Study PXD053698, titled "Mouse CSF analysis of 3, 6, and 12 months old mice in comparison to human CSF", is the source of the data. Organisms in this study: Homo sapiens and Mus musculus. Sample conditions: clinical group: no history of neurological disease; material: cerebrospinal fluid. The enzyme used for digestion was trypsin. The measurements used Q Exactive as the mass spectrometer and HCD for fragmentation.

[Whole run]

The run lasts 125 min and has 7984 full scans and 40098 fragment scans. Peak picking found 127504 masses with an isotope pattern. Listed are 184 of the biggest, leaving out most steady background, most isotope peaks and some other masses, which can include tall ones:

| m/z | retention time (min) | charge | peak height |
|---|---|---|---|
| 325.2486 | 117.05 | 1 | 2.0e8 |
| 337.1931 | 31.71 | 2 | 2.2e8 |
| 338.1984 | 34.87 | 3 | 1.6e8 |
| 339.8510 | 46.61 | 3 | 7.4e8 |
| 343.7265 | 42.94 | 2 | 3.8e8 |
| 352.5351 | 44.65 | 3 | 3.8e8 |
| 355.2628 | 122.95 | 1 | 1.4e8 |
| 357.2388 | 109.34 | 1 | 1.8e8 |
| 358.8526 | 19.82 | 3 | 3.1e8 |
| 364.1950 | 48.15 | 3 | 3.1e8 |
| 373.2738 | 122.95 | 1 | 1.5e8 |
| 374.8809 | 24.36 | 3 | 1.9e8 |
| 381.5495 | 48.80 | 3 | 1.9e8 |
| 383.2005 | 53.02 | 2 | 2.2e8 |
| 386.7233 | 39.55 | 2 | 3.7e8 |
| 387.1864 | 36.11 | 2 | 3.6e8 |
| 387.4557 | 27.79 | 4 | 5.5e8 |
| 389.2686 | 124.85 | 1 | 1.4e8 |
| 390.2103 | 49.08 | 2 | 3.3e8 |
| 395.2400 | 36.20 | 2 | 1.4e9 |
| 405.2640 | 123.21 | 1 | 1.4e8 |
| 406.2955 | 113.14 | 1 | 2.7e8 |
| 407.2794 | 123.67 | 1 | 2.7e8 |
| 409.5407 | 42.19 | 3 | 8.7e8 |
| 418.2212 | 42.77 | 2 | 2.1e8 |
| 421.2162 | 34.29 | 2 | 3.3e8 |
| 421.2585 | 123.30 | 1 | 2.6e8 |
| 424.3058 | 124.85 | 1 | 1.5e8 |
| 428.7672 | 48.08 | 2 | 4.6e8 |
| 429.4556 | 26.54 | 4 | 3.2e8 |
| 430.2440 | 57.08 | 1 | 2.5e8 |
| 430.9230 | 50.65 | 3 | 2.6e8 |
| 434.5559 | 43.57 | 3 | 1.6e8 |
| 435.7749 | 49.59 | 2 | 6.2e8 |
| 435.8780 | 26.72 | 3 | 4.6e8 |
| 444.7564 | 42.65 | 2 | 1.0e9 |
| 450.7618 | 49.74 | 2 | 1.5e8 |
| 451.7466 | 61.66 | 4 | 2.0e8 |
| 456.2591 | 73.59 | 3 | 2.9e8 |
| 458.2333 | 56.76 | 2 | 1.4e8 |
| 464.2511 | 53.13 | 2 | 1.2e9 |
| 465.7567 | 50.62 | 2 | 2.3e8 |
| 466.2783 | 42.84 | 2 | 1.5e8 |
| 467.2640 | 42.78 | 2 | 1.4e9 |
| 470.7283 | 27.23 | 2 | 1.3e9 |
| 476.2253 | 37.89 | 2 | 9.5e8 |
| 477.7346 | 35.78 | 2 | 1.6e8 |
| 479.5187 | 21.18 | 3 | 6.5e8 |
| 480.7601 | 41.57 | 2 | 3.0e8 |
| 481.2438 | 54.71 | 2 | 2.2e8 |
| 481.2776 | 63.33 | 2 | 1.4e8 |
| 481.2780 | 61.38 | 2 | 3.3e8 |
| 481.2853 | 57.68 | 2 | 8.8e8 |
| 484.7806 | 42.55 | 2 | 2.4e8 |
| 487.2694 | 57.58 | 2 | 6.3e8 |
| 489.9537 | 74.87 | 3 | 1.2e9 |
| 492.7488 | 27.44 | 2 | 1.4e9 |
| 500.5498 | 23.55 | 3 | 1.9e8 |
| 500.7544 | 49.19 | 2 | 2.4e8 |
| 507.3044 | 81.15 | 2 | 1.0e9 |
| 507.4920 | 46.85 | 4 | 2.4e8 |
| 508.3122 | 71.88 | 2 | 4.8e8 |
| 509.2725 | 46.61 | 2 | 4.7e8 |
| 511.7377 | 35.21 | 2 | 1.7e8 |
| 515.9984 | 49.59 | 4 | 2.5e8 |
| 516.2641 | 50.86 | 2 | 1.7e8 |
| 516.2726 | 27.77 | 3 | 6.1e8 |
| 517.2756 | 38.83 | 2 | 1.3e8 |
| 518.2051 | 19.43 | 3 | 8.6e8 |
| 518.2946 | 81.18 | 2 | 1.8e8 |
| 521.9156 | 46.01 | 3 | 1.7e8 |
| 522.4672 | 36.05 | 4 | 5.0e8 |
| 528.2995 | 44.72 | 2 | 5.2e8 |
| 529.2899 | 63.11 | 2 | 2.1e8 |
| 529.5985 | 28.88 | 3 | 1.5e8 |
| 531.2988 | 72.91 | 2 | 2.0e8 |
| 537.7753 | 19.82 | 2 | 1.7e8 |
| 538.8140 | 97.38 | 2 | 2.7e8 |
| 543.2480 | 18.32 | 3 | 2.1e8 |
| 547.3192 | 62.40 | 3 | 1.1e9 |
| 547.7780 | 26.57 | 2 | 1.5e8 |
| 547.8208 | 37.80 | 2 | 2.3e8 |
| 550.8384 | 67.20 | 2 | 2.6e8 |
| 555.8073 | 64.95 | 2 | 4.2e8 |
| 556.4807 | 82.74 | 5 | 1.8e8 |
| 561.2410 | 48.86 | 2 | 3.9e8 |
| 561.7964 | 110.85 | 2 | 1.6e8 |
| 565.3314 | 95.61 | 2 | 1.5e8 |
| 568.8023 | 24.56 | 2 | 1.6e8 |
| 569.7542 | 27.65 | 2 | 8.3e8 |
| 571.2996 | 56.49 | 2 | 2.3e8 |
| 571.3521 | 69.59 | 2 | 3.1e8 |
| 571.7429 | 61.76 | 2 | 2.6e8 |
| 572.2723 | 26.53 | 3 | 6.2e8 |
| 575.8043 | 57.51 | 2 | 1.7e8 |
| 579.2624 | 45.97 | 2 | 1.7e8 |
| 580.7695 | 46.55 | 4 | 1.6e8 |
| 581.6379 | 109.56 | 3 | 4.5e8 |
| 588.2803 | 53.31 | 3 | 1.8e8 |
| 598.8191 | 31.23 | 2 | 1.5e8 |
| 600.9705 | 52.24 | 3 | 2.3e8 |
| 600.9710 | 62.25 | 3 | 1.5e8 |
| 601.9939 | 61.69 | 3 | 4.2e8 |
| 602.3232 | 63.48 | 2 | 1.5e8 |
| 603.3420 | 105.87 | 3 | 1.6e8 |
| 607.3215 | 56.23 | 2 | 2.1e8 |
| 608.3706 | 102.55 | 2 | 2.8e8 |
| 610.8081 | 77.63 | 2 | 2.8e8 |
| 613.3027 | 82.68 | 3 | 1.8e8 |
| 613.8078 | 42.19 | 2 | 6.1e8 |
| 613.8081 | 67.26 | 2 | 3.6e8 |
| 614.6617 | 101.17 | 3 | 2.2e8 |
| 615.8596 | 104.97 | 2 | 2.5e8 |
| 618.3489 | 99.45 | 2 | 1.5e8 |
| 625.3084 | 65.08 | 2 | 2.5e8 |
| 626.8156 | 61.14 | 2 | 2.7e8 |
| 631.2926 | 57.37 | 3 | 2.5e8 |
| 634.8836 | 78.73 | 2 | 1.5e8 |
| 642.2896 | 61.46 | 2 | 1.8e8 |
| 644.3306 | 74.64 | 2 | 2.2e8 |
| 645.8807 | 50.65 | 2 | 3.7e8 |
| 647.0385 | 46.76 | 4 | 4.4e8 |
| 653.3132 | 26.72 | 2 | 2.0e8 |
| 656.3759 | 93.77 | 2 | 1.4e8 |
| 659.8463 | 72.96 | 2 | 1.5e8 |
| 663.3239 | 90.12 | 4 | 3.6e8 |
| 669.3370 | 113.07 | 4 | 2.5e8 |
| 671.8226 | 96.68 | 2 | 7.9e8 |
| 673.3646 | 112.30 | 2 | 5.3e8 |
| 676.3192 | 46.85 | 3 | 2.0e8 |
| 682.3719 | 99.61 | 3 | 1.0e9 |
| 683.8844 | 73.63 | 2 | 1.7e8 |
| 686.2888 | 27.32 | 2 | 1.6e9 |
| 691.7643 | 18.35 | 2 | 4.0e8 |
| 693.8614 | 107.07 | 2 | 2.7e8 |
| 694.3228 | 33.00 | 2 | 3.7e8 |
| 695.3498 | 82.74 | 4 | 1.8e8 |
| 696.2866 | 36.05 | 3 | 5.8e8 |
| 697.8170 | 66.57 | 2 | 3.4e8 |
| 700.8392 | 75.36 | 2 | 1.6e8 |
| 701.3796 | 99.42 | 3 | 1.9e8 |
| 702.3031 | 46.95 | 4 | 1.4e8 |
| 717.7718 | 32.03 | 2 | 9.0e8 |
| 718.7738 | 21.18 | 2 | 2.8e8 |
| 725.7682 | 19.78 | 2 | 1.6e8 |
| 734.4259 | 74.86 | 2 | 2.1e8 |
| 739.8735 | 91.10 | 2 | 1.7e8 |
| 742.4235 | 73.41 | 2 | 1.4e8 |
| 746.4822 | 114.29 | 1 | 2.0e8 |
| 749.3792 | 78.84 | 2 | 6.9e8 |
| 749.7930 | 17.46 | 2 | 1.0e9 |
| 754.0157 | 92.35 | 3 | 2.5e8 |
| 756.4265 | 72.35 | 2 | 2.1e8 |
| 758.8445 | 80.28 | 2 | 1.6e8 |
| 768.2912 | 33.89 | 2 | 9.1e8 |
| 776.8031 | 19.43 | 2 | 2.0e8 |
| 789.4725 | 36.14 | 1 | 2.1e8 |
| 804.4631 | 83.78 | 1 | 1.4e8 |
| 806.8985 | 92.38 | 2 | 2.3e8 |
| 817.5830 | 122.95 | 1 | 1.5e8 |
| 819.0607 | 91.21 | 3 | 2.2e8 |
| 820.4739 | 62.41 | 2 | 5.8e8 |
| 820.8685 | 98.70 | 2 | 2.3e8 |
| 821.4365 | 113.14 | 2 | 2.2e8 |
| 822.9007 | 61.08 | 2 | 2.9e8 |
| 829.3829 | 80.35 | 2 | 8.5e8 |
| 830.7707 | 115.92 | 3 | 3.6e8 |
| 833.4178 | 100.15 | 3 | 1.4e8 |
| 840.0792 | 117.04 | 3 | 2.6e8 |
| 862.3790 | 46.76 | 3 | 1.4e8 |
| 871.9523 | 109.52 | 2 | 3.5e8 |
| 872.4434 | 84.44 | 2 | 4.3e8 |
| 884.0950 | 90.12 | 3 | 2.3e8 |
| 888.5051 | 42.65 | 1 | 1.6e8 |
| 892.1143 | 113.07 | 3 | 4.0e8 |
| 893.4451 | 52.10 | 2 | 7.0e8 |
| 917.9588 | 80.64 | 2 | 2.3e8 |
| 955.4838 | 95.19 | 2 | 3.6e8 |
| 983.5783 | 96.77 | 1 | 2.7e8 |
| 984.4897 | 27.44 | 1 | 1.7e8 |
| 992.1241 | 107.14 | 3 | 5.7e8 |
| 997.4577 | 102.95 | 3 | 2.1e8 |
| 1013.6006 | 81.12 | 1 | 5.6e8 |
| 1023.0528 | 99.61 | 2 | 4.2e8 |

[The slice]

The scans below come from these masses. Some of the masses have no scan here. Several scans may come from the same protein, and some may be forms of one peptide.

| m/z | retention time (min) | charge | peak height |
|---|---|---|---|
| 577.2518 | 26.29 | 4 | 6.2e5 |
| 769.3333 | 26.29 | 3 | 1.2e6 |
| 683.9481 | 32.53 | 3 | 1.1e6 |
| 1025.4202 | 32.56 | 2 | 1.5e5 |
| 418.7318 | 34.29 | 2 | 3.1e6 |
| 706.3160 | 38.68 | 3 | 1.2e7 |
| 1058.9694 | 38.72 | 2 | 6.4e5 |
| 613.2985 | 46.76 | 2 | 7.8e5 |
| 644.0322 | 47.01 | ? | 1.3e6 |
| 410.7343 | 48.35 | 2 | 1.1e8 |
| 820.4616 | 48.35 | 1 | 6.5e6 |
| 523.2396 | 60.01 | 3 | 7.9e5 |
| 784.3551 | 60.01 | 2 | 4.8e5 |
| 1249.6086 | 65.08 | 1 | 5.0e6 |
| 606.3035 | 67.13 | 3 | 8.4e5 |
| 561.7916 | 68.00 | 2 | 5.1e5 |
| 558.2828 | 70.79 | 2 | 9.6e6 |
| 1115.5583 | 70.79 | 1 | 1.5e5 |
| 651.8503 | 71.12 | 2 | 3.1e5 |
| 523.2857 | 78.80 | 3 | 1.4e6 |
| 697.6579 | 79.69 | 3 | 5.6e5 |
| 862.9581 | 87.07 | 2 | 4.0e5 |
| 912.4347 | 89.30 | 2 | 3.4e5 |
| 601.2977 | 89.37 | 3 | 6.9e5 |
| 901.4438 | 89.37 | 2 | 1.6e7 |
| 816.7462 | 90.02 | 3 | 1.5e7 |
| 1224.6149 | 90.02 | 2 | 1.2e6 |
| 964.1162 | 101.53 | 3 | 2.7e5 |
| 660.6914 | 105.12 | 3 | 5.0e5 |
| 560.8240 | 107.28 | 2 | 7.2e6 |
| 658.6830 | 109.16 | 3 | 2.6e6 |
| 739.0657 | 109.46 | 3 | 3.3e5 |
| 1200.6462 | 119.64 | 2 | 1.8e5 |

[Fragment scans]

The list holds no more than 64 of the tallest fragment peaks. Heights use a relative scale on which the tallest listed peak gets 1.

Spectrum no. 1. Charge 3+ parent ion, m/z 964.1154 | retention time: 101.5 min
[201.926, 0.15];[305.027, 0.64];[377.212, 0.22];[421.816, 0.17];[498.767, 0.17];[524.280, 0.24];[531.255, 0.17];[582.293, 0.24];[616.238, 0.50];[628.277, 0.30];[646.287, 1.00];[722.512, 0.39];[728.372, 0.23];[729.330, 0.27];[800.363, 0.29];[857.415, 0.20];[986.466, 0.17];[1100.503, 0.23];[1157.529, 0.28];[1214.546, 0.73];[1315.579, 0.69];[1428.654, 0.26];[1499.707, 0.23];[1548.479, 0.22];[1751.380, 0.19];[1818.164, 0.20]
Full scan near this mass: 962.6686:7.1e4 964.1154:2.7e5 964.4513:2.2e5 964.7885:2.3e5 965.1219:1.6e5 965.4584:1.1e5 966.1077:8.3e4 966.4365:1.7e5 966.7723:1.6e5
Annotation: 377.21 = y3, 524.28 = y4, 582.29 = b7-CH4SO, 616.24 = int PGDSMQ, 628.28 = b7-H2O, 646.29 = b7, 728.37 = y6, 800.36 = b9, 857.42 = y7, 986.47 = y8, 1100.50 = y9, 1157.53 = y10
Rank 1: M(ox)GPSSAVPGDSMQLAITAGNEEGFFTTR as its M+3 isotope (prob. 80%) or MGP(ox)SSAVPGDSMQLAITAGNEEGFFTTR as its M+3 isotope (prob. 5%) or other (prob. 15%)
Too few site-determining ions to place the modification firmly.

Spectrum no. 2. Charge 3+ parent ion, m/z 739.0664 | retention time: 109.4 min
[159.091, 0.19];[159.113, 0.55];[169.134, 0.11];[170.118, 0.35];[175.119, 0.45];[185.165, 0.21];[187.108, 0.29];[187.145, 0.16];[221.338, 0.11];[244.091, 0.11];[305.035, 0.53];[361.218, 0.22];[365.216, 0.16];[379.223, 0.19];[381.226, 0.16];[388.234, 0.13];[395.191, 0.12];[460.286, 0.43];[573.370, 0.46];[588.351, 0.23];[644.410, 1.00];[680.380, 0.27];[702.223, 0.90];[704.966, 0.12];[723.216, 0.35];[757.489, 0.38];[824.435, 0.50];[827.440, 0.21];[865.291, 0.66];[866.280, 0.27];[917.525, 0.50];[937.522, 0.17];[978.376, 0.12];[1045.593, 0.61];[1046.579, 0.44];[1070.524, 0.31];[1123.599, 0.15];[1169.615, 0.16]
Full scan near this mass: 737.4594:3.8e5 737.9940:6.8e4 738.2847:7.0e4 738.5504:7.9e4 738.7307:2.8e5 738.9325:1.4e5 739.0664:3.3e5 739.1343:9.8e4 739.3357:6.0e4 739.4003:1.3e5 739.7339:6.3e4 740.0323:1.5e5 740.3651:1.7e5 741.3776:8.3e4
Annotation: 159.11 = int VS-CO, 175.12 = y1, 187.11 = int VS, 244.09 = int QD, 361.22 = y3, 460.29 = y4, 573.37 = y5, 644.41 = y6, 680.38 = b6, 757.49 = y7, 827.44 = b7, 917.53 = y8, 1045.59 = y10, 1070.52 = b9, 1169.62 = b10
Rank 1: KGFYLAFQDVGAC(cam)IALVSVR as its M+1 isotope (prob. 99%)

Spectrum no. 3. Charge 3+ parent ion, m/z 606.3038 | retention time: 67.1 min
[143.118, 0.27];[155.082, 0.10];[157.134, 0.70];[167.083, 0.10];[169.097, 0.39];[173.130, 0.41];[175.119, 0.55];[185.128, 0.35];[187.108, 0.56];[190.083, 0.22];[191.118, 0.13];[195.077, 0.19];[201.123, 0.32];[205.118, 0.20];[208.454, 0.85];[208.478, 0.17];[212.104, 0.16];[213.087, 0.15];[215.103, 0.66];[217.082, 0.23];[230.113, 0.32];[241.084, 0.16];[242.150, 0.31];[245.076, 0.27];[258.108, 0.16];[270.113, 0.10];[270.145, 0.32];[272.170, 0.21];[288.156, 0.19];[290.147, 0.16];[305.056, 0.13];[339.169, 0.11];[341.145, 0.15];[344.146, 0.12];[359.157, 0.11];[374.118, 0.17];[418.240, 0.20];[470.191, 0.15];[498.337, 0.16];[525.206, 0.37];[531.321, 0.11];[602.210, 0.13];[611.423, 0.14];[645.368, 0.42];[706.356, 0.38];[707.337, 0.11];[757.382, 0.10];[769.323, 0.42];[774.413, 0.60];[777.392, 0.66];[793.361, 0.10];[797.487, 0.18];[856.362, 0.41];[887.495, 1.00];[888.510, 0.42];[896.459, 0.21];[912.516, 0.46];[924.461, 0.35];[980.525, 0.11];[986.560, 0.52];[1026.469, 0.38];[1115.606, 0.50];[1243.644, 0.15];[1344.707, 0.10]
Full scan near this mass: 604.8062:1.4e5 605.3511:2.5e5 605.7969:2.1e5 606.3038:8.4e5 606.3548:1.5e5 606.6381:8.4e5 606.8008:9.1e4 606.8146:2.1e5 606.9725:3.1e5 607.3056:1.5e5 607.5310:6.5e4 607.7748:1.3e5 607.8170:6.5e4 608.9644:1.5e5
Annotation: 175.12 = y1, 187.11 = a2, 215.10 = b2, 290.15 = y2, 341.15 = int ETQ-H2O, 344.15 = b3, 359.16 = int ETQ, 374.12 = int DEE, 418.24 = y3, 531.32 = y4, 645.37 = y5, 757.38 = y6-NH3, 774.41 = y6, 887.50 = y7, 986.56 = y8, 1026.47 = b9-NH3, 1115.61 = y9, 1344.71 = y11
Rank 1: VDEETQEVLENLKDR (prob. 99%)

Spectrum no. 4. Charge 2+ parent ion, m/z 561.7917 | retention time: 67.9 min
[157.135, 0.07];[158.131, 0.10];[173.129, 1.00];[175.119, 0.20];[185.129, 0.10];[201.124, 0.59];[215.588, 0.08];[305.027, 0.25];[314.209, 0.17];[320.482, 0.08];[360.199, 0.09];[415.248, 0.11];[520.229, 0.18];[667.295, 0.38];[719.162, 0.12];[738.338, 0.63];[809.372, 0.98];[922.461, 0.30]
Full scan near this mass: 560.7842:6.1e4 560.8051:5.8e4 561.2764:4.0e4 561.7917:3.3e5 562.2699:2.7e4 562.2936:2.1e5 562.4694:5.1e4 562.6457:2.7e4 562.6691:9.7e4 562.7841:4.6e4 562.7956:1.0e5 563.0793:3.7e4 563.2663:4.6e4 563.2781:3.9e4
Annotation: 157.14 = int IA-CO, 173.13 = a2, 175.12 = y1, 185.13 = int IA, 201.12 = b2, 314.21 = b3, 360.20 = y3, 520.23 = y4, 667.30 = y5, 738.34 = y6, 809.37 = y7, 922.46 = y8
Rank 1: SLIAAFC(cam)GQR (prob. 99%)

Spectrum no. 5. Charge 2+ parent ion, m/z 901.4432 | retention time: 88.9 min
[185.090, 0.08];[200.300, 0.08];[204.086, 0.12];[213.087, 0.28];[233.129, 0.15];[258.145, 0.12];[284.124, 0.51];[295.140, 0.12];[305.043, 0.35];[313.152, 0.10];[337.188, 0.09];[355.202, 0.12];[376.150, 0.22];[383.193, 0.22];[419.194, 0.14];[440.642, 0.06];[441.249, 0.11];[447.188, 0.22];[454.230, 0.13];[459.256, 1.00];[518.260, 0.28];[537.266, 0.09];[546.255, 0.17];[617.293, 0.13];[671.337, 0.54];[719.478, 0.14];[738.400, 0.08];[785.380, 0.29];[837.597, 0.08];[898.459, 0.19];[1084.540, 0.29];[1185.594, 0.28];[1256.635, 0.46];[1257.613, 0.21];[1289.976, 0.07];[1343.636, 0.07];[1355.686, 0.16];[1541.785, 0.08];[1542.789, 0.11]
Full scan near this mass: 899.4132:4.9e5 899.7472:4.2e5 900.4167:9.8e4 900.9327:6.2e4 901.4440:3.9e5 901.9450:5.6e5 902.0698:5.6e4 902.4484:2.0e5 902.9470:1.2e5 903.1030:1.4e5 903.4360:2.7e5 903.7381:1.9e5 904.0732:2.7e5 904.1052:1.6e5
Annotation: 185.09 = int PS, 213.09 = int PD, 233.13 = a2, 258.15 = y2-NH3, 284.12 = int PDA, 295.14 = int PSQ-H2O, 313.15 = int PSQ, 376.15 = b3, 383.19 = int PDAV, 419.19 = a4, 441.25 = y4-H2O, 447.19 = b4, 454.23 = int PDAVA, 459.26 = y4, 518.26 = a5, 546.26 = b5, 617.29 = b6, 671.34 = y6, 785.38 = y7, 898.46 = y8, 1084.54 = y9, 1185.59 = y10, 1256.64 = y11, 1343.64 = b12, 1355.69 = y12
Rank 1: YPDAVATWLNPDPSQK (prob. 99%)

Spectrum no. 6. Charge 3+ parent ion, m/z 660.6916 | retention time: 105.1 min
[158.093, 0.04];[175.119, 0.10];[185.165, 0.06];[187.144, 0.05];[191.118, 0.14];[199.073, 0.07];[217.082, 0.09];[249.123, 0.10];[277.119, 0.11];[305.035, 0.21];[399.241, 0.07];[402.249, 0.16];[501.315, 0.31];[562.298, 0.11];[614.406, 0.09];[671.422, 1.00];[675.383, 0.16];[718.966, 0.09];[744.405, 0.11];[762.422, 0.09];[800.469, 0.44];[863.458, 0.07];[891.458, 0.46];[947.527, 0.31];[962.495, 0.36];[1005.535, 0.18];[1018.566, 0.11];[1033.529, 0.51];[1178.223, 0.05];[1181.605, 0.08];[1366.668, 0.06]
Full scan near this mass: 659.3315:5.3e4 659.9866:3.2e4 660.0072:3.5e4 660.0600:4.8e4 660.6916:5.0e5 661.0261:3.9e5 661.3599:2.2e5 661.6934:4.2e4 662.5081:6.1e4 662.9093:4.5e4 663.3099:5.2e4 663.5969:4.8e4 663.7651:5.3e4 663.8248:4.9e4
Annotation: 158.09 = y1-NH3, 175.12 = y1, 191.12 = b3-H2O++, 199.07 = int SE-H2O, 217.08 = int SE, 249.12 = int FE-CO, 277.12 = int FE, 399.24 = b3, 402.25 = y3, 501.32 = y4, 562.30 = b4, 614.41 = y5, 671.42 = y6, 675.38 = b5, 744.41 = b6-H2O, 762.42 = b6, 800.47 = y7, 863.46 = a7, 891.46 = b7, 947.53 = y8, 962.50 = b8, 1005.54 = a9, 1018.57 = y9, 1033.53 = b9, 1366.67 = b12
Rank 1: RLEYISEAAFEGLVNLR (prob. 99%)

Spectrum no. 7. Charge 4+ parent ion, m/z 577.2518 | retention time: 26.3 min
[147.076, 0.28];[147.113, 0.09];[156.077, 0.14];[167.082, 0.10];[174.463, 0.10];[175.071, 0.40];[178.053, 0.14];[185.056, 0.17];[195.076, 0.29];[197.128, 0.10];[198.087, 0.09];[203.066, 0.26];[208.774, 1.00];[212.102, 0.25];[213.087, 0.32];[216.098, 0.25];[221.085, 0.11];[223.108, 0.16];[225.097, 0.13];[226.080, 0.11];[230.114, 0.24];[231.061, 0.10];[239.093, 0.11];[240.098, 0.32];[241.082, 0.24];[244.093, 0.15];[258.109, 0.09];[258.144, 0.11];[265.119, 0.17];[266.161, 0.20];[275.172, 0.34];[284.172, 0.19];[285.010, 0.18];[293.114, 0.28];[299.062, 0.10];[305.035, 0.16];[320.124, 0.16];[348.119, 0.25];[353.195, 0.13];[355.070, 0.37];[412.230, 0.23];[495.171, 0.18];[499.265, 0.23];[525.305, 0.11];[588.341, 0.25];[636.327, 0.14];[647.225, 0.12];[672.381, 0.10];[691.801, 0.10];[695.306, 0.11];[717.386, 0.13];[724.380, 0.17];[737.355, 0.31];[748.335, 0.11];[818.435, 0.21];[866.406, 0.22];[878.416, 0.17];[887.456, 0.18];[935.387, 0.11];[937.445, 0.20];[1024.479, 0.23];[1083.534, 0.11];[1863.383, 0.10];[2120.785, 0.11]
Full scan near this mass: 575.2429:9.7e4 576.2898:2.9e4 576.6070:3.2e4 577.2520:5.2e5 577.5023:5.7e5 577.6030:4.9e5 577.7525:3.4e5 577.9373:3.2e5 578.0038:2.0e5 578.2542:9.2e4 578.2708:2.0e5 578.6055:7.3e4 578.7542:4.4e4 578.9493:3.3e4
Annotation: 147.08 = y1, 175.07 = a2, 185.06 = b2-H2O, 203.07 = b2, 258.14 = y2-NH3, 275.17 = y2, 348.12 = b3-H2O, 353.20 = int SHK, 412.23 = y3, 495.17 = b4, 499.27 = y4, 636.33 = y5, 691.80 = y12++, 748.34 = y13++, 866.41 = y7, 937.45 = y8, 1024.48 = y9
Rank 1: DSYETSQLDDQSAETHSHKQ (prob. 99%)

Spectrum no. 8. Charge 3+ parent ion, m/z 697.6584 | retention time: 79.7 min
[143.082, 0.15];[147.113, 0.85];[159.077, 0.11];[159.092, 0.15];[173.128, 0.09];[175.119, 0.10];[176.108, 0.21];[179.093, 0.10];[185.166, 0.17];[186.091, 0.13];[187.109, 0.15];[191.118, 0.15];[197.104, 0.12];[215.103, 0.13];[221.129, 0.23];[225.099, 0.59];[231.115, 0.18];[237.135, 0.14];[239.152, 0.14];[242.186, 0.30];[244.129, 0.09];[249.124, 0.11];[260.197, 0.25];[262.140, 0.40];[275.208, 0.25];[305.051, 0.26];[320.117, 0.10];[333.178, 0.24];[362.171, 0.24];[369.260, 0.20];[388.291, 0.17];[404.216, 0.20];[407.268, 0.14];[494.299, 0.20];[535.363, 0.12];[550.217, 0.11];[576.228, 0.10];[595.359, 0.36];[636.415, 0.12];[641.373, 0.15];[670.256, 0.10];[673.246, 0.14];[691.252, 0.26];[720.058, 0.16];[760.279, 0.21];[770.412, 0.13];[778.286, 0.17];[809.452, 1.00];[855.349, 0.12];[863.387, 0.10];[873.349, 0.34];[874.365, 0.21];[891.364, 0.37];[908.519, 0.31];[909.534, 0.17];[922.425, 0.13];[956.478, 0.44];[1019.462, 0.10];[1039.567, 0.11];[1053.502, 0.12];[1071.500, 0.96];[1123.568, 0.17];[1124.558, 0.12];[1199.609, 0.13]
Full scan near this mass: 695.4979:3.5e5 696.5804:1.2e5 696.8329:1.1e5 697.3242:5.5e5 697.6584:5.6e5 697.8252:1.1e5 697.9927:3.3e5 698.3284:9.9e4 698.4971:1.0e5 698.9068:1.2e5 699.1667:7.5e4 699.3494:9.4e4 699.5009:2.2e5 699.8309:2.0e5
Annotation: 147.11 = y1, 197.10 = a2, 225.10 = b2, 242.19 = y2-H2O, 244.13 = int KN(deam), 260.20 = y2, 407.27 = y3, 494.30 = y4, 576.23 = b5, 641.37 = y5, 673.25 = b6-H2O, 691.25 = b6, 760.28 = b7-H2O, 770.41 = y6, 778.29 = b7, 873.35 = b8-H2O, 891.36 = b8, 956.48 = y8, 1019.46 = b9, 1053.50 = y9-H2O, 1071.50 = y9, 1199.61 = y10
Rank 1: HSMGYDSLKN(deam)GEEFSFLK as its M+1 isotope (prob. 90%)

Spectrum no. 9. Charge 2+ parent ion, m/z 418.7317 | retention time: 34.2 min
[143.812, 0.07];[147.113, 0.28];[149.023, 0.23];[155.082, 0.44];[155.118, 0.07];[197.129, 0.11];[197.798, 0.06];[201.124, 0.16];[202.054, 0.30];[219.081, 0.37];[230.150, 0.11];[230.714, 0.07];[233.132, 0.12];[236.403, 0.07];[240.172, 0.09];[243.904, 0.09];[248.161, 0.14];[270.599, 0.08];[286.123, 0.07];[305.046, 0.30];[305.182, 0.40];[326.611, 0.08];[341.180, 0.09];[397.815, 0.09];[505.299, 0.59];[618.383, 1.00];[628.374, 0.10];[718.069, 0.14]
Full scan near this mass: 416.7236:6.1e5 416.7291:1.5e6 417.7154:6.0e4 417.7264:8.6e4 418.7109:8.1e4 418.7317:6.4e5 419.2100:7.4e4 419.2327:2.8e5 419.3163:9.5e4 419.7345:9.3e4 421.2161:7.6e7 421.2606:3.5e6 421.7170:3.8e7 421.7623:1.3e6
Annotation: 147.11 = y1, 155.08 = b2-CH4SO, 219.08 = b2, 230.15 = y2-H2O, 248.16 = y2, 505.30 = y4, 618.38 = y5
Rank 1: M(ox)ALKETK (prob. 95%)

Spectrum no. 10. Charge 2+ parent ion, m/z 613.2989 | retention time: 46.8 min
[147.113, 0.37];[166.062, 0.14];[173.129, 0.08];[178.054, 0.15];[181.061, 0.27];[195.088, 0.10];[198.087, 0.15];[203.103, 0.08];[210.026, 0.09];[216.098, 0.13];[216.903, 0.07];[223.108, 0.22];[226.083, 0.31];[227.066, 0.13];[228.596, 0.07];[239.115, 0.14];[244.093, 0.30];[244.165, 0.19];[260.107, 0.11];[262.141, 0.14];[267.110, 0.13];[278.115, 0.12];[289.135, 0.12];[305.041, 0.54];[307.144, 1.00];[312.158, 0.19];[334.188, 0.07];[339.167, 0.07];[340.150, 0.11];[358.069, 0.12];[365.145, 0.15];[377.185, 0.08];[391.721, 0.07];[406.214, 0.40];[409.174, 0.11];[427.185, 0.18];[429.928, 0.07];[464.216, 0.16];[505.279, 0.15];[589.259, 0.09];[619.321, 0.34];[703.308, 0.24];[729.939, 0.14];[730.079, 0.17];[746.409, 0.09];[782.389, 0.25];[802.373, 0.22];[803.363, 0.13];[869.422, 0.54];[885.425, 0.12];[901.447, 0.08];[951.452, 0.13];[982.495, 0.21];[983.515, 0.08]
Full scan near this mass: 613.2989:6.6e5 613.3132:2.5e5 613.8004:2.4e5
Annotation: 147.11 = y1, 216.10 = a2, 226.08 = b2-H2O, 227.07 = b2-NH3, 244.09 = b2, 260.11 = int VC(cam), 278.12 = int YN, 289.14 = y2-H2O, 307.14 = y2, 339.17 = b3-H2O, 340.15 = b3-NH3, 365.15 = int SYN, 377.19 = int YNV, 406.21 = y3, 427.19 = b4-NH3, 464.22 = int SYNV, 505.28 = y4, 589.26 = b5-H2O, 619.32 = y5, 703.31 = b6-H2O, 782.39 = y6, 802.37 = b7-H2O, 803.36 = b7-NH3, 869.42 = y7, 901.45 = b8-H2O, 982.50 = y8
Rank 1: QDISYNVVC(cam)K (prob. 99%)

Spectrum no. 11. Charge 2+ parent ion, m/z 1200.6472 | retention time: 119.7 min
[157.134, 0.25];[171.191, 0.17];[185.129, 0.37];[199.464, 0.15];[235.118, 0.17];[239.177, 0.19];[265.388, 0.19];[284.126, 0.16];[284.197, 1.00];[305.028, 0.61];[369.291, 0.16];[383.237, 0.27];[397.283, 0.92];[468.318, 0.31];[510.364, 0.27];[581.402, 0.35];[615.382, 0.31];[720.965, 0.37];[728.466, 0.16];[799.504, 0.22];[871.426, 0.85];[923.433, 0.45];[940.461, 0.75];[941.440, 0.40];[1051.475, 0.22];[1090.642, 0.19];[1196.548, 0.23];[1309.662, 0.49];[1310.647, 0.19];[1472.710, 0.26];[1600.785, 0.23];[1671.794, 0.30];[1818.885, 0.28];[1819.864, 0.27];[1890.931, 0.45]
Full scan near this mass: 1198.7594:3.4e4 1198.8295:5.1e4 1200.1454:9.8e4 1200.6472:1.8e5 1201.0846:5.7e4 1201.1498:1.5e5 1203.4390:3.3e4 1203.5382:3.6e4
Annotation: 157.13 = a2, 185.13 = b2, 284.20 = b3, 397.28 = b4, 510.36 = b5, 581.40 = b6, 1819.86 = y16, 1890.93 = y17
Rank 1: ALVILAKGAEEM(ox)ETVIPVDVMR (prob. 45%) or ALVILAKGAEEMETVIPVDVM(ox)R (prob. 15%) or other (prob. 40%)
Too few site-determining ions to place the modification firmly.

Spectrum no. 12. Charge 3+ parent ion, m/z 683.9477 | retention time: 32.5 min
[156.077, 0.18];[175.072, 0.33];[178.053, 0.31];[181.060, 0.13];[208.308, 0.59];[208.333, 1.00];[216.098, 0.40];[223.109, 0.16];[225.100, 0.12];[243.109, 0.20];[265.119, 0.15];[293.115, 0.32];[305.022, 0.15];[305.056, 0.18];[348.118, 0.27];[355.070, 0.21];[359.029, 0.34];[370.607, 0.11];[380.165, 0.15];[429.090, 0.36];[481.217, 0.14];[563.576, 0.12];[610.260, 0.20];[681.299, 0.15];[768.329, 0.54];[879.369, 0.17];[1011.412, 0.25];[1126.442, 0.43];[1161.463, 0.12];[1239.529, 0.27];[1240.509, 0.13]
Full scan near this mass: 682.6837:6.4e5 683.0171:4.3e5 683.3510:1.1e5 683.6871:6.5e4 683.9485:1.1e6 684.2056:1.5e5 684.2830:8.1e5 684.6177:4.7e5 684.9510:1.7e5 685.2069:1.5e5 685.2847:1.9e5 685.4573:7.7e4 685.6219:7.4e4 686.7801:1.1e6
Compared with scan 7, the neutral mass is about 256.16 Da lighter. Shifted by that mass: scan 7's y3 to 156.08 (y1 here), y4 to 243.11 (y2 here), y5 to 380.17 (y3 here), y7 to 610.26 (y5 here), y8 to 681.30 (y6 here).
Annotation: 156.08 = y1, 175.07 = a2, 216.10 = int SQ, 225.10 = y2-H2O, 243.11 = y2, 265.12 = int YE-CO, 293.12 = int YE, 348.12 = b3-H2O, 380.17 = y3, 481.22 = y4, 610.26 = y5, 681.30 = y6, 768.33 = y7, 879.37 = y8-NH3, 1011.41 = y9, 1126.44 = y10, 1239.53 = y11
Rank 1: DSYETSQLDDQSAETHSH (prob. 99%)

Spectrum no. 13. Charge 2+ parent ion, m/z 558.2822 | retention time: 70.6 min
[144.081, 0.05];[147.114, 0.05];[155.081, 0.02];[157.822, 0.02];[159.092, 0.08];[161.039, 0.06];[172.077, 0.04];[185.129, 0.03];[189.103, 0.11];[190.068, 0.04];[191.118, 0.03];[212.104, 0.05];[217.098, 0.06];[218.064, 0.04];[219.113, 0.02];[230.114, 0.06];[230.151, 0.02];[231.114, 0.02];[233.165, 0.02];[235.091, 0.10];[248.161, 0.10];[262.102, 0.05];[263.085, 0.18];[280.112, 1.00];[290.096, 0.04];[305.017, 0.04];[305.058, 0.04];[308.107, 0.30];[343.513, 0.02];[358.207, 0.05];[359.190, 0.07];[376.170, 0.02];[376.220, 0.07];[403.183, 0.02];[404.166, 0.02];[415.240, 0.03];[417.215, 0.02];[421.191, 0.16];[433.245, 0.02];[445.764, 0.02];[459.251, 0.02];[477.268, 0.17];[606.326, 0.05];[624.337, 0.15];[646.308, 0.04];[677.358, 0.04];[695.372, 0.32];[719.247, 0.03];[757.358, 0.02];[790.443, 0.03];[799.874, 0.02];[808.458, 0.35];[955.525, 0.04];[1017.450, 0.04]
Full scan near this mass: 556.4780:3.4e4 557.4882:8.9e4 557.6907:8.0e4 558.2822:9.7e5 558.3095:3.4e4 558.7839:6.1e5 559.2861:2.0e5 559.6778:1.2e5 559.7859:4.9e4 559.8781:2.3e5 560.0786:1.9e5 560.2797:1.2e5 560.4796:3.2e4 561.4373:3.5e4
Annotation: 147.11 = y1, 185.13 = int LA, 191.12 = int AF-CO, 212.10 = int TQ-H2O, 219.11 = int AF, 230.11 = int TQ, 230.15 = y2-H2O, 248.16 = y2, 280.11 = a2, 290.10 = b2-H2O, 308.11 = b2, 358.21 = y3-H2O, 359.19 = y3-NH3, 376.22 = y3, 403.18 = b3-H2O, 421.19 = b3, 433.25 = int LAFT, 477.27 = y4, 606.33 = y5-H2O, 624.34 = y5, 677.36 = y6-H2O, 695.37 = y6, 790.44 = y7-H2O, 808.46 = y7, 955.53 = y8
Rank 1: C(cam)FLAFTQTK (prob. 99%)

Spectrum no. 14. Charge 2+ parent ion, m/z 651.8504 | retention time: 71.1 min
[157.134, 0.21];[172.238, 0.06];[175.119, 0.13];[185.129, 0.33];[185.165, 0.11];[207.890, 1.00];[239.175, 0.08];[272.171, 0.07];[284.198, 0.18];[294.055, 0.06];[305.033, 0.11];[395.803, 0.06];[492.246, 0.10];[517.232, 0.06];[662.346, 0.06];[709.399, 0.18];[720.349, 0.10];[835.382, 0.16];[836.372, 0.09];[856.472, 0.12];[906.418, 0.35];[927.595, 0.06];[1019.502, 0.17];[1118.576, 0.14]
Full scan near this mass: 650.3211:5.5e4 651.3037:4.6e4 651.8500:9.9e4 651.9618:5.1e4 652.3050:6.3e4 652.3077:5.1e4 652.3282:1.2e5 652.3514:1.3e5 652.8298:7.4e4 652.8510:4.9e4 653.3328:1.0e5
Annotation: 157.13 = a2, 175.12 = y1, 185.13 = b2, 284.20 = b3, 492.25 = y4, 720.35 = y6, 835.38 = y7, 906.42 = y8, 1019.50 = y9, 1118.58 = y10
Rank 1: IAVIADLDTESR (prob. 99%)

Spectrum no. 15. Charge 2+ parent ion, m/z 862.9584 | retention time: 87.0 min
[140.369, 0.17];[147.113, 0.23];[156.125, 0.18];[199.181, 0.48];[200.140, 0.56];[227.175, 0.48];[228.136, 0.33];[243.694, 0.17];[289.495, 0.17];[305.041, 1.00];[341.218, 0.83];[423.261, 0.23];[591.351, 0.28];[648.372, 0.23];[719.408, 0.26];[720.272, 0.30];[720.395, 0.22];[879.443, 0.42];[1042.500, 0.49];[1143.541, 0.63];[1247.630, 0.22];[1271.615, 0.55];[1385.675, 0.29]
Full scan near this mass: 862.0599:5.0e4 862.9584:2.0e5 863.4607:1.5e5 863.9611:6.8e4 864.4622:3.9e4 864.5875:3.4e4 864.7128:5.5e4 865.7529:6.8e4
Annotation: 147.11 = y1, 199.18 = a2, 200.14 = int LN-CO, 227.18 = b2, 228.14 = int LN, 341.22 = b3, 423.26 = y3, 591.35 = y5, 648.37 = y6, 719.41 = y7, 879.44 = y8, 1042.50 = y9, 1143.54 = y10, 1271.62 = y11
Rank 1: LLNIQTYC(cam)AGPAYLK (prob. 99%)

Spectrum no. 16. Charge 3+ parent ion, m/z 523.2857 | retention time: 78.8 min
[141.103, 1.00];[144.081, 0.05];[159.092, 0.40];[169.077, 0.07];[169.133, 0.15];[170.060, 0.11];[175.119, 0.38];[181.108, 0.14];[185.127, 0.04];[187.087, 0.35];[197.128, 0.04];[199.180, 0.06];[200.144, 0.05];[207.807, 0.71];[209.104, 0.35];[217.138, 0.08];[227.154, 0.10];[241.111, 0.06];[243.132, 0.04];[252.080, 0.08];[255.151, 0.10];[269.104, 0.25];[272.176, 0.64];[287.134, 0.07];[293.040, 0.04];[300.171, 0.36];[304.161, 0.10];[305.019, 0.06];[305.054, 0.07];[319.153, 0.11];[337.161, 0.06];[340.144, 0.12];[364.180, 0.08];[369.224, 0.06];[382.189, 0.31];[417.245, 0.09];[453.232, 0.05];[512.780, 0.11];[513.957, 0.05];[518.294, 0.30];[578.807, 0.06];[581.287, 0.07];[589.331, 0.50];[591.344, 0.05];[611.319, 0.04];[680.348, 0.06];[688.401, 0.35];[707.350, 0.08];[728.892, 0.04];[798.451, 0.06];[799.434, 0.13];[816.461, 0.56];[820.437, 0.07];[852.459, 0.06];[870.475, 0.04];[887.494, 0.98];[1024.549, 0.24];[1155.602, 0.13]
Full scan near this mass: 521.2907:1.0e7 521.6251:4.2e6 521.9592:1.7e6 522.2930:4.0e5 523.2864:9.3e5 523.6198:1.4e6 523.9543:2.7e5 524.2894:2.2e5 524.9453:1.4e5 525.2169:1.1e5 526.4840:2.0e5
Annotation: 159.09 = imm. W, 175.12 = y1, 181.11 = int HA-CO, 209.10 = int HA, 241.11 = int MH-CO, 269.10 = int MH, 272.18 = a2, 287.13 = y2-NH3, 300.17 = b2, 304.16 = y2, 337.16 = int HAQ, 340.14 = int MHA, 382.19 = int LMH, 417.25 = y3, 453.23 = int LMHA, 512.78 = y9++, 518.29 = y4, 589.33 = y5, 688.40 = y6, 798.45 = y7-H2O, 799.43 = y7-NH3, 816.46 = y7, 870.48 = y8-NH3, 887.49 = y8, 1024.55 = y9, 1155.60 = y10
Rank 1: LWLMHAQVATIER (prob. 99%)

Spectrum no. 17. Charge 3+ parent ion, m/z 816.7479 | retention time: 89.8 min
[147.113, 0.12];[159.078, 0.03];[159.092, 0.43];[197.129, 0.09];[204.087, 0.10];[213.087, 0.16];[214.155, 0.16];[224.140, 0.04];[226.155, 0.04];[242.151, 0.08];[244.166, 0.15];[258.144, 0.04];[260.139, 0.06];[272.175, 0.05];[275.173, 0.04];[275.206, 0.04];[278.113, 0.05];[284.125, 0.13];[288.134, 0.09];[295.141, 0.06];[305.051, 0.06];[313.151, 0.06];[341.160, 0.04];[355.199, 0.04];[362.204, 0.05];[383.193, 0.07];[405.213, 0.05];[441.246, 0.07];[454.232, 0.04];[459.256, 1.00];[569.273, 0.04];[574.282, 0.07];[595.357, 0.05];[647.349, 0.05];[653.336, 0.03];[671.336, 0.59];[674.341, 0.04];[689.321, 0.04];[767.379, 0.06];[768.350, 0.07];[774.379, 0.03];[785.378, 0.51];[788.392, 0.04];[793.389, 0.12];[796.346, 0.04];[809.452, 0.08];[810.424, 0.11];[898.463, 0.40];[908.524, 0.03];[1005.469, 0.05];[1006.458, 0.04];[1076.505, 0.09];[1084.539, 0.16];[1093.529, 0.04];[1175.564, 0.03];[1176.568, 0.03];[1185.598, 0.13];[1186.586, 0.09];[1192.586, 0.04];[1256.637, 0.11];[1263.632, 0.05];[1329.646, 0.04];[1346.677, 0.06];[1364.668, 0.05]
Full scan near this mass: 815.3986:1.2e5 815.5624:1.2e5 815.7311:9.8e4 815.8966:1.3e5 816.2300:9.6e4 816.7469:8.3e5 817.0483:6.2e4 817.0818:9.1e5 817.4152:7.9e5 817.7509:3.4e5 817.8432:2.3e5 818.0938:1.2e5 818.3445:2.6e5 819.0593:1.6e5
Relative to scan 5, the neutral mass is about 646.35 Da heavier. Shared peaks include scan 5's y4, y6, y7, y8, y9, y10 and y11. Shifted by that mass: scan 5's b4 to 1093.53 (b9 here), b5 to 1192.59 (b10 here), b6 to 1263.63 (b11 here).
Annotation: 147.11 = y1, 159.09 = imm. W, 213.09 = int PD, 214.16 = a2, 224.14 = b2-H2O, 242.15 = b2, 258.14 = y2-NH3, 260.14 = int TW-CO, 275.17 = y2, 278.11 = int YN, 284.13 = int PDA, 288.13 = int TW, 295.14 = int PSQ-H2O, 313.15 = int PSQ, 362.20 = y3, 383.19 = int PDAV, 405.21 = b3, 441.25 = y4-H2O, 454.23 = b7++, 459.26 = y4, 569.27 = int YNKY, 574.28 = y5, 647.35 = b5, 653.34 = y6-H2O, 671.34 = y6, 674.34 = b12-NH3++, 767.38 = y7-H2O, 768.35 = y7-NH3, 785.38 = y7, 793.39 = b6-NH3, 810.42 = b6, 898.46 = y8, 1005.47 = b8-NH3, 1076.51 = b9-NH3, 1084.54 = y9, 1093.53 = b9, 1175.56 = b10-NH3, 1176.57 = b10-NH3 isotope, 1185.60 = y10, 1192.59 = b10, 1256.64 = y11, 1263.63 = b11, 1346.68 = b12-H2O, 1364.67 = b12
Rank 1: QLYNKYPDAVATWLNPDPSQK (prob. 99%)

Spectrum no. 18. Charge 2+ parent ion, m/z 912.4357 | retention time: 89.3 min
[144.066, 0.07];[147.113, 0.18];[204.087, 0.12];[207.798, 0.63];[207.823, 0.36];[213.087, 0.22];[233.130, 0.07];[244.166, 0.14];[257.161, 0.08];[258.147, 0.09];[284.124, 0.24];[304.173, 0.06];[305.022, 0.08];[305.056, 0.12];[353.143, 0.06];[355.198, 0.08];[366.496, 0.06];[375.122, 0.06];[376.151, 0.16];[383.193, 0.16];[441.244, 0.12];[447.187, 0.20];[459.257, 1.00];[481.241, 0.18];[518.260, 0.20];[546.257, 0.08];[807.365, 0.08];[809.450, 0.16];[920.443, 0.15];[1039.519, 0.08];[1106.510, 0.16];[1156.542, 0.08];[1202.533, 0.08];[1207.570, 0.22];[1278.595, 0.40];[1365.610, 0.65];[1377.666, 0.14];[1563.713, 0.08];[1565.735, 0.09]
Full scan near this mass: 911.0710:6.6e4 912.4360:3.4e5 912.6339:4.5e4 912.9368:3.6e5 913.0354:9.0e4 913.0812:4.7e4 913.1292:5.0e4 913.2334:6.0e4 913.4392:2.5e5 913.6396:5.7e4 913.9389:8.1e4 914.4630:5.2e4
Compared with scan 5, the neutral mass is about 21.98 Da heavier. The peaks in common include scan 5's b3, b4, b5 and y4. Moved by the same mass: that scan's b12 to 1365.61, y7 to 807.37, y8 to 920.44, y9 to 1106.51, y10 to 1207.57.
Annotation: 147.11 = y1, 213.09 = int PD, 233.13 = a2, 257.16 = y2-H2O, 258.15 = y2-NH3, 284.12 = int PDA, 376.15 = b3, 383.19 = int PDAV, 441.24 = y4-H2O, 447.19 = b4, 459.26 = y4, 518.26 = a5, 546.26 = b5, 807.37 = y7, 920.44 = y8, 1106.51 = y9, 1207.57 = y10, 1278.60 = y11, 1365.61 = b12, 1377.67 = y12
Rank 1: YPDAVATWLNPDPSQK with a sodium ion in place of a proton (+21.982 Da) (unlocalised) (prob. 90%)

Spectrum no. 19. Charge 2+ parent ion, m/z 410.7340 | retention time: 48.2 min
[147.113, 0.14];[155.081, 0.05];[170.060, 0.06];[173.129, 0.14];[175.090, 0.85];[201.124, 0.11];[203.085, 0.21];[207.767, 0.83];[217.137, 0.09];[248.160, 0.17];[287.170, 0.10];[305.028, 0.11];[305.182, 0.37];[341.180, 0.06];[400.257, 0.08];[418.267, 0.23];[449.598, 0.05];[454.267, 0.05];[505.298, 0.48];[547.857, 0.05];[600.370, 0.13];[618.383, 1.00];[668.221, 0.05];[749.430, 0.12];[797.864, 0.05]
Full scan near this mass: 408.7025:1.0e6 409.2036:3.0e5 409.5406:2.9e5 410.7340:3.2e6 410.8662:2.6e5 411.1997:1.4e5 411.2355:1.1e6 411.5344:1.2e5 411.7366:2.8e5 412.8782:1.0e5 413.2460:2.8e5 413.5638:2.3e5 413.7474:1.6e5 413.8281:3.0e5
Against scan 9, this peptide measures about 16.00 Da lighter. Shared peaks include scan 9's y1, y2, y4 and y5. Moved by the same mass: that scan's b2 to 203.09.
Annotation: 147.11 = y1, 175.09 = a2, 203.09 = b2, 248.16 = y2, 505.30 = y4, 600.37 = y5-H2O, 618.38 = y5
Rank 1: MALKETK (prob. 90%)

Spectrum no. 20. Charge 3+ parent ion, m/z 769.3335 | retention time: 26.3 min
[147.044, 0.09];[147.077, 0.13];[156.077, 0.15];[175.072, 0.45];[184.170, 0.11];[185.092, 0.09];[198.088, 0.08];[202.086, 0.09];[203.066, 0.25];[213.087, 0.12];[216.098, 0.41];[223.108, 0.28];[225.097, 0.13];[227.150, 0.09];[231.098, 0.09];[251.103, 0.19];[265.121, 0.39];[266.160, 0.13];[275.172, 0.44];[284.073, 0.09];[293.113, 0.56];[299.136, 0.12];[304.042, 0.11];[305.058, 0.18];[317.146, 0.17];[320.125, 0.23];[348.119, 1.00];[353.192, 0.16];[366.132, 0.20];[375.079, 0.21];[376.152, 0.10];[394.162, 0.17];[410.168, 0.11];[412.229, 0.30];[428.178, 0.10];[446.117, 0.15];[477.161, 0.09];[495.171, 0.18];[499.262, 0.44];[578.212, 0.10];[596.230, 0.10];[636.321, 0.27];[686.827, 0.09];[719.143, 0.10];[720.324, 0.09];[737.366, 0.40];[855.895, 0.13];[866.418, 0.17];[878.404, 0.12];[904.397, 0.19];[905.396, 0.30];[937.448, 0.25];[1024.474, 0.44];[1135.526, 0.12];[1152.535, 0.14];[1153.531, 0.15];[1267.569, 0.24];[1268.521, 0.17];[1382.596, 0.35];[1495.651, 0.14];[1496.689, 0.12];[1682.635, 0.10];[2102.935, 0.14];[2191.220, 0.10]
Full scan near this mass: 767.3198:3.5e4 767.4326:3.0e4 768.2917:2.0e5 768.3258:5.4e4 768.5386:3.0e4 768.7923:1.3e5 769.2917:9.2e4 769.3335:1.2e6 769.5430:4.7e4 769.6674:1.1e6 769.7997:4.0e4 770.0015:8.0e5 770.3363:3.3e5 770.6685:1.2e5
Same neutral mass as scan 7, at another charge and at about the same time. The peaks in common include that scan's y1, y2, y3, y4, y5, y7, y8 and y9.
Annotation: 147.08 = y1, 175.07 = a2, 198.09 = int SQ-H2O, 203.07 = b2, 213.09 = int ET-H2O, 216.10 = int SQ, 223.11 = int SY-CO, 225.10 = int HS, 231.10 = int ET, 251.10 = int SY, 265.12 = int YE-CO, 266.16 = int HK, 275.17 = y2, 293.11 = int YE, 299.14 = int TSQ-H2O, 317.15 = int TSQ, 348.12 = b3-H2O, 353.19 = int SHK, 366.13 = b3, 376.15 = int YET-H2O, 394.16 = int YET, 412.23 = y3, 477.16 = b4-H2O, 495.17 = b4, 499.26 = y4, 578.21 = b5-H2O, 596.23 = b5, 636.32 = y5, 737.37 = y6, 855.90 = y15++, 866.42 = y7, 937.45 = y8, 1024.47 = y9, 1135.53 = y10-NH3, 1152.54 = y10, 1153.53 = y10 isotope, 1267.57 = y11, 1382.60 = y12, 1495.65 = y13
Rank 1: DSYETSQLDDQSAETHSHKQ (prob. 99%)

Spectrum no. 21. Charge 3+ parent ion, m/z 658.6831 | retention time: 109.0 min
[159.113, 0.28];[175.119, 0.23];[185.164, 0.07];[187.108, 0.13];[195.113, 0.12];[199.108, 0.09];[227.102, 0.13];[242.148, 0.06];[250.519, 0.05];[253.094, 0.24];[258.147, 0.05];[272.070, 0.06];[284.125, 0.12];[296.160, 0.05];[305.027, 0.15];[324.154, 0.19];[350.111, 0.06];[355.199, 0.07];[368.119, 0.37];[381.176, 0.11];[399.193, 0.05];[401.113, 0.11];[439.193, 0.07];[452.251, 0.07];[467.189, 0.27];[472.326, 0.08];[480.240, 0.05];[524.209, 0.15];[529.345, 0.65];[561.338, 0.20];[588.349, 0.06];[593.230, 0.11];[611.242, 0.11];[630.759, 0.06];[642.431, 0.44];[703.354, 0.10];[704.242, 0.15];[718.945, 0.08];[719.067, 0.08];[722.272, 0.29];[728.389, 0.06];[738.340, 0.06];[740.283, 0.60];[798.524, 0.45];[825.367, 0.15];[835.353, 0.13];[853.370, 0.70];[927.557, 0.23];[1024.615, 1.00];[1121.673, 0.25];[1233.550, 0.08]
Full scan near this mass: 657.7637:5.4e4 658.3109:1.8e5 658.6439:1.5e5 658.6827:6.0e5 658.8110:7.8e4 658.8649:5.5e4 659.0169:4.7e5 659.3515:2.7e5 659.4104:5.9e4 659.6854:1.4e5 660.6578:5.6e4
Annotation: none made
Rank 1: no reliable match

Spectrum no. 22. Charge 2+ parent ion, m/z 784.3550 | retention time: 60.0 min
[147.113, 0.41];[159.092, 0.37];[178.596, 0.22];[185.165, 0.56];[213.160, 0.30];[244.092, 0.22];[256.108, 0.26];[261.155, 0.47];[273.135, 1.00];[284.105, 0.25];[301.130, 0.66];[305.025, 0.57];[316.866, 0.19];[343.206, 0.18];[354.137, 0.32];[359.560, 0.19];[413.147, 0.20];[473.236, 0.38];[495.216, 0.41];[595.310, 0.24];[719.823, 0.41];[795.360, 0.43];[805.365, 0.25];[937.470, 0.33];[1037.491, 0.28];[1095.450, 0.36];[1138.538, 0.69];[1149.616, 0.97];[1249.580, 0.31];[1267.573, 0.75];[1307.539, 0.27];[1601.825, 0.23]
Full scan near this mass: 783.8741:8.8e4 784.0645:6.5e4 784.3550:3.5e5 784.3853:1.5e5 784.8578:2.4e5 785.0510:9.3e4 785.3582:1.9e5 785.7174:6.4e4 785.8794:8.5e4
Annotation: 147.11 = y1, 159.09 = imm. W, 261.16 = y3, 273.14 = a2, 284.11 = b2-NH3, 301.13 = b2, 413.15 = b3-NH3, 495.22 = y5, 795.36 = y8, 1037.49 = y10, 1138.54 = y11, 1267.57 = y12, 1307.54 = b11
Rank 1: NWETEITAQPDGGK + a sodium ion in place of a proton (+21.982 Da) (site open) (prob. 90%)

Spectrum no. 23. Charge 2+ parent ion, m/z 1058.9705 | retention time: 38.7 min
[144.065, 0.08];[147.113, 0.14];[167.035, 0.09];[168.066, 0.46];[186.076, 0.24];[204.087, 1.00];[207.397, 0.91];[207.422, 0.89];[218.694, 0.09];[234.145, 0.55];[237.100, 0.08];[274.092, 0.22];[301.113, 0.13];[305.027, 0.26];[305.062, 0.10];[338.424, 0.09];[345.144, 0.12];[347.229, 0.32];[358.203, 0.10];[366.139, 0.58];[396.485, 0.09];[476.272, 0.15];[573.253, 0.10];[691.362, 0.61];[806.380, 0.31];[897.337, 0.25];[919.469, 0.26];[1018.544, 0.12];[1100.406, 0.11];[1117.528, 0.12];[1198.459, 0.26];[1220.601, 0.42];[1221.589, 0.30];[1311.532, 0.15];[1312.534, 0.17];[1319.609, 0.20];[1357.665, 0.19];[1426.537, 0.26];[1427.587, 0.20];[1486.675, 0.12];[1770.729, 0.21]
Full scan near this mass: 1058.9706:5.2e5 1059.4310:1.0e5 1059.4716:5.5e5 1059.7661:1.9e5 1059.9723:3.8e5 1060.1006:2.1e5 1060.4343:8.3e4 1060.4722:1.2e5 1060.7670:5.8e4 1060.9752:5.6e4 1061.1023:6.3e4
Annotation: 147.11 = y1, 234.15 = y2, 301.11 = b3, 347.23 = y3, 476.27 = y4, 691.36 = y6, 806.38 = y7, 897.34 = b8, 919.47 = y8, 1018.54 = y9, 1198.46 = b11, 1220.60 = y11, 1311.53 = b12, 1312.53 = b12 isotope, 1357.67 = y12, 1486.68 = y13, 1770.73 = b16
Rank 1: ANDESNEHSDVIDSQELSK (prob. 99%)

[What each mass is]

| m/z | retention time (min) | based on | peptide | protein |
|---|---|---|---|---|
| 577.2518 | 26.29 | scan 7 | DSYETSQLDDQSAETHSHKQ | SPP1 |
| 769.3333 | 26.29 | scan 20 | DSYETSQLDDQSAETHSHKQ | SPP1 |
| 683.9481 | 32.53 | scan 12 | DSYETSQLDDQSAETHSH | SPP1 |
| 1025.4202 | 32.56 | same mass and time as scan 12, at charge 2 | DSYETSQLDDQSAETHSH | SPP1 |
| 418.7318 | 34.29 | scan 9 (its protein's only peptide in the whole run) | M(ox)ALKETK | MLLT1 (rests on one peptide) |
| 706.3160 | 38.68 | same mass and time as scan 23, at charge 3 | ANDESNEHSDVIDSQELSK | SPP1 |
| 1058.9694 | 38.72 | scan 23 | ANDESNEHSDVIDSQELSK | SPP1 |
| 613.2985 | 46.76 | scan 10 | QDISYNVVC(cam)K | EPHA4 |
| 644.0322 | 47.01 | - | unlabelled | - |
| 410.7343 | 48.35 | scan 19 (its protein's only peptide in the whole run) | MALKETK | MLLT1 (rests on one peptide) |
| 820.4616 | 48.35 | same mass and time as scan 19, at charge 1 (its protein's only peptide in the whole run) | MALKETK | MLLT1 (rests on one peptide) |
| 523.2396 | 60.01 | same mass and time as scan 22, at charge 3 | NWETEITAQPDGGK plus a sodium ion in place of a proton (+21.982 Da), site not determined | CLEC3B |
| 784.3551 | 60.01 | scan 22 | NWETEITAQPDGGK + a sodium ion in place of a proton (+21.982 Da) (site open) | CLEC3B |
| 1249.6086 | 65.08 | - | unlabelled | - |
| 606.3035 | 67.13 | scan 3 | VDEETQEVLENLKDR | SDF4 |
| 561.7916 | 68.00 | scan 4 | SLIAAFC(cam)GQR | MEGF8 |
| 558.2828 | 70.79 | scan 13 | C(cam)FLAFTQTK | CLEC3B |
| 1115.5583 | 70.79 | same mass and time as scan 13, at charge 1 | C(cam)FLAFTQTK | CLEC3B |
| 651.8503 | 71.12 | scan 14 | IAVIADLDTESR | CANT1 |
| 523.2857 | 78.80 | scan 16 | LWLMHAQVATIER | LRRC4B |
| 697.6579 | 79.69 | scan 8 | HSMGYDSLKN(deam)GEEFSFLK as its M+1 isotope | SERPINI1 |
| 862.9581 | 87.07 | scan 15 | LLNIQTYC(cam)AGPAYLK | CPN2 |
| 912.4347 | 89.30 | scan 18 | YPDAVATWLNPDPSQK + a sodium ion in place of a proton (+21.982 Da) (site open) | SPP1 |
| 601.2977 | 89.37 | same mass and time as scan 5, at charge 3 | YPDAVATWLNPDPSQK | SPP1 |
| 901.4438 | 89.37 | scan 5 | YPDAVATWLNPDPSQK | SPP1 |
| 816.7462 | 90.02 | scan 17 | QLYNKYPDAVATWLNPDPSQK | SPP1 |
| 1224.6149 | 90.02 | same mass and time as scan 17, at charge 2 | QLYNKYPDAVATWLNPDPSQK | SPP1 |
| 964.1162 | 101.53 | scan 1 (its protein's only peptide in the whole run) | M(ox)GPSSAVPGDSMQLAITAGNEEGFFTTR as its M+3 isotope (site uncertain) | Fbln1 (rests on one peptide) |
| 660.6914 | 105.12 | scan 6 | RLEYISEAAFEGLVNLR | LRRC4B |
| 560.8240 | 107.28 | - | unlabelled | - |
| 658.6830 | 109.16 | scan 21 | unlabelled | - |
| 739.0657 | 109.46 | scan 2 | KGFYLAFQDVGAC(cam)IALVSVR as its M+1 isotope | EPHA4 (or a close relative) |
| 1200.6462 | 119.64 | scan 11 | ALVILAKGAEEM(ox)ETVIPVDVMR (only a guess) | PARK7, if the peptide is right |

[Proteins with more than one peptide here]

- Scans 2 and 10: 2 peptides of Ephrin type-A receptor 4 (EPHA4, P54764). These scans cover residues 179-198 and 358-367 of its 986 residues. 1 of the peptides could also come from a close relative.
- Scans 5, 7, 12, 17, 18, 20 and 23: 5 peptides of Osteopontin (SPP1, P10451). These scans cover residues 31-51, 223-242 and 250-268 of its 314 residues.
- Scans 6 and 16: 2 peptides of Leucine-rich repeat-containing protein 4B (LRRC4B, Q9NT99). These scans cover residues 194-210 and 258-270 of its 713 residues.
- Scans 13 and 22: 2 peptides of Tetranectin (CLEC3B, P05452). These scans cover residues 81-89 and 156-169 of its 202 residues.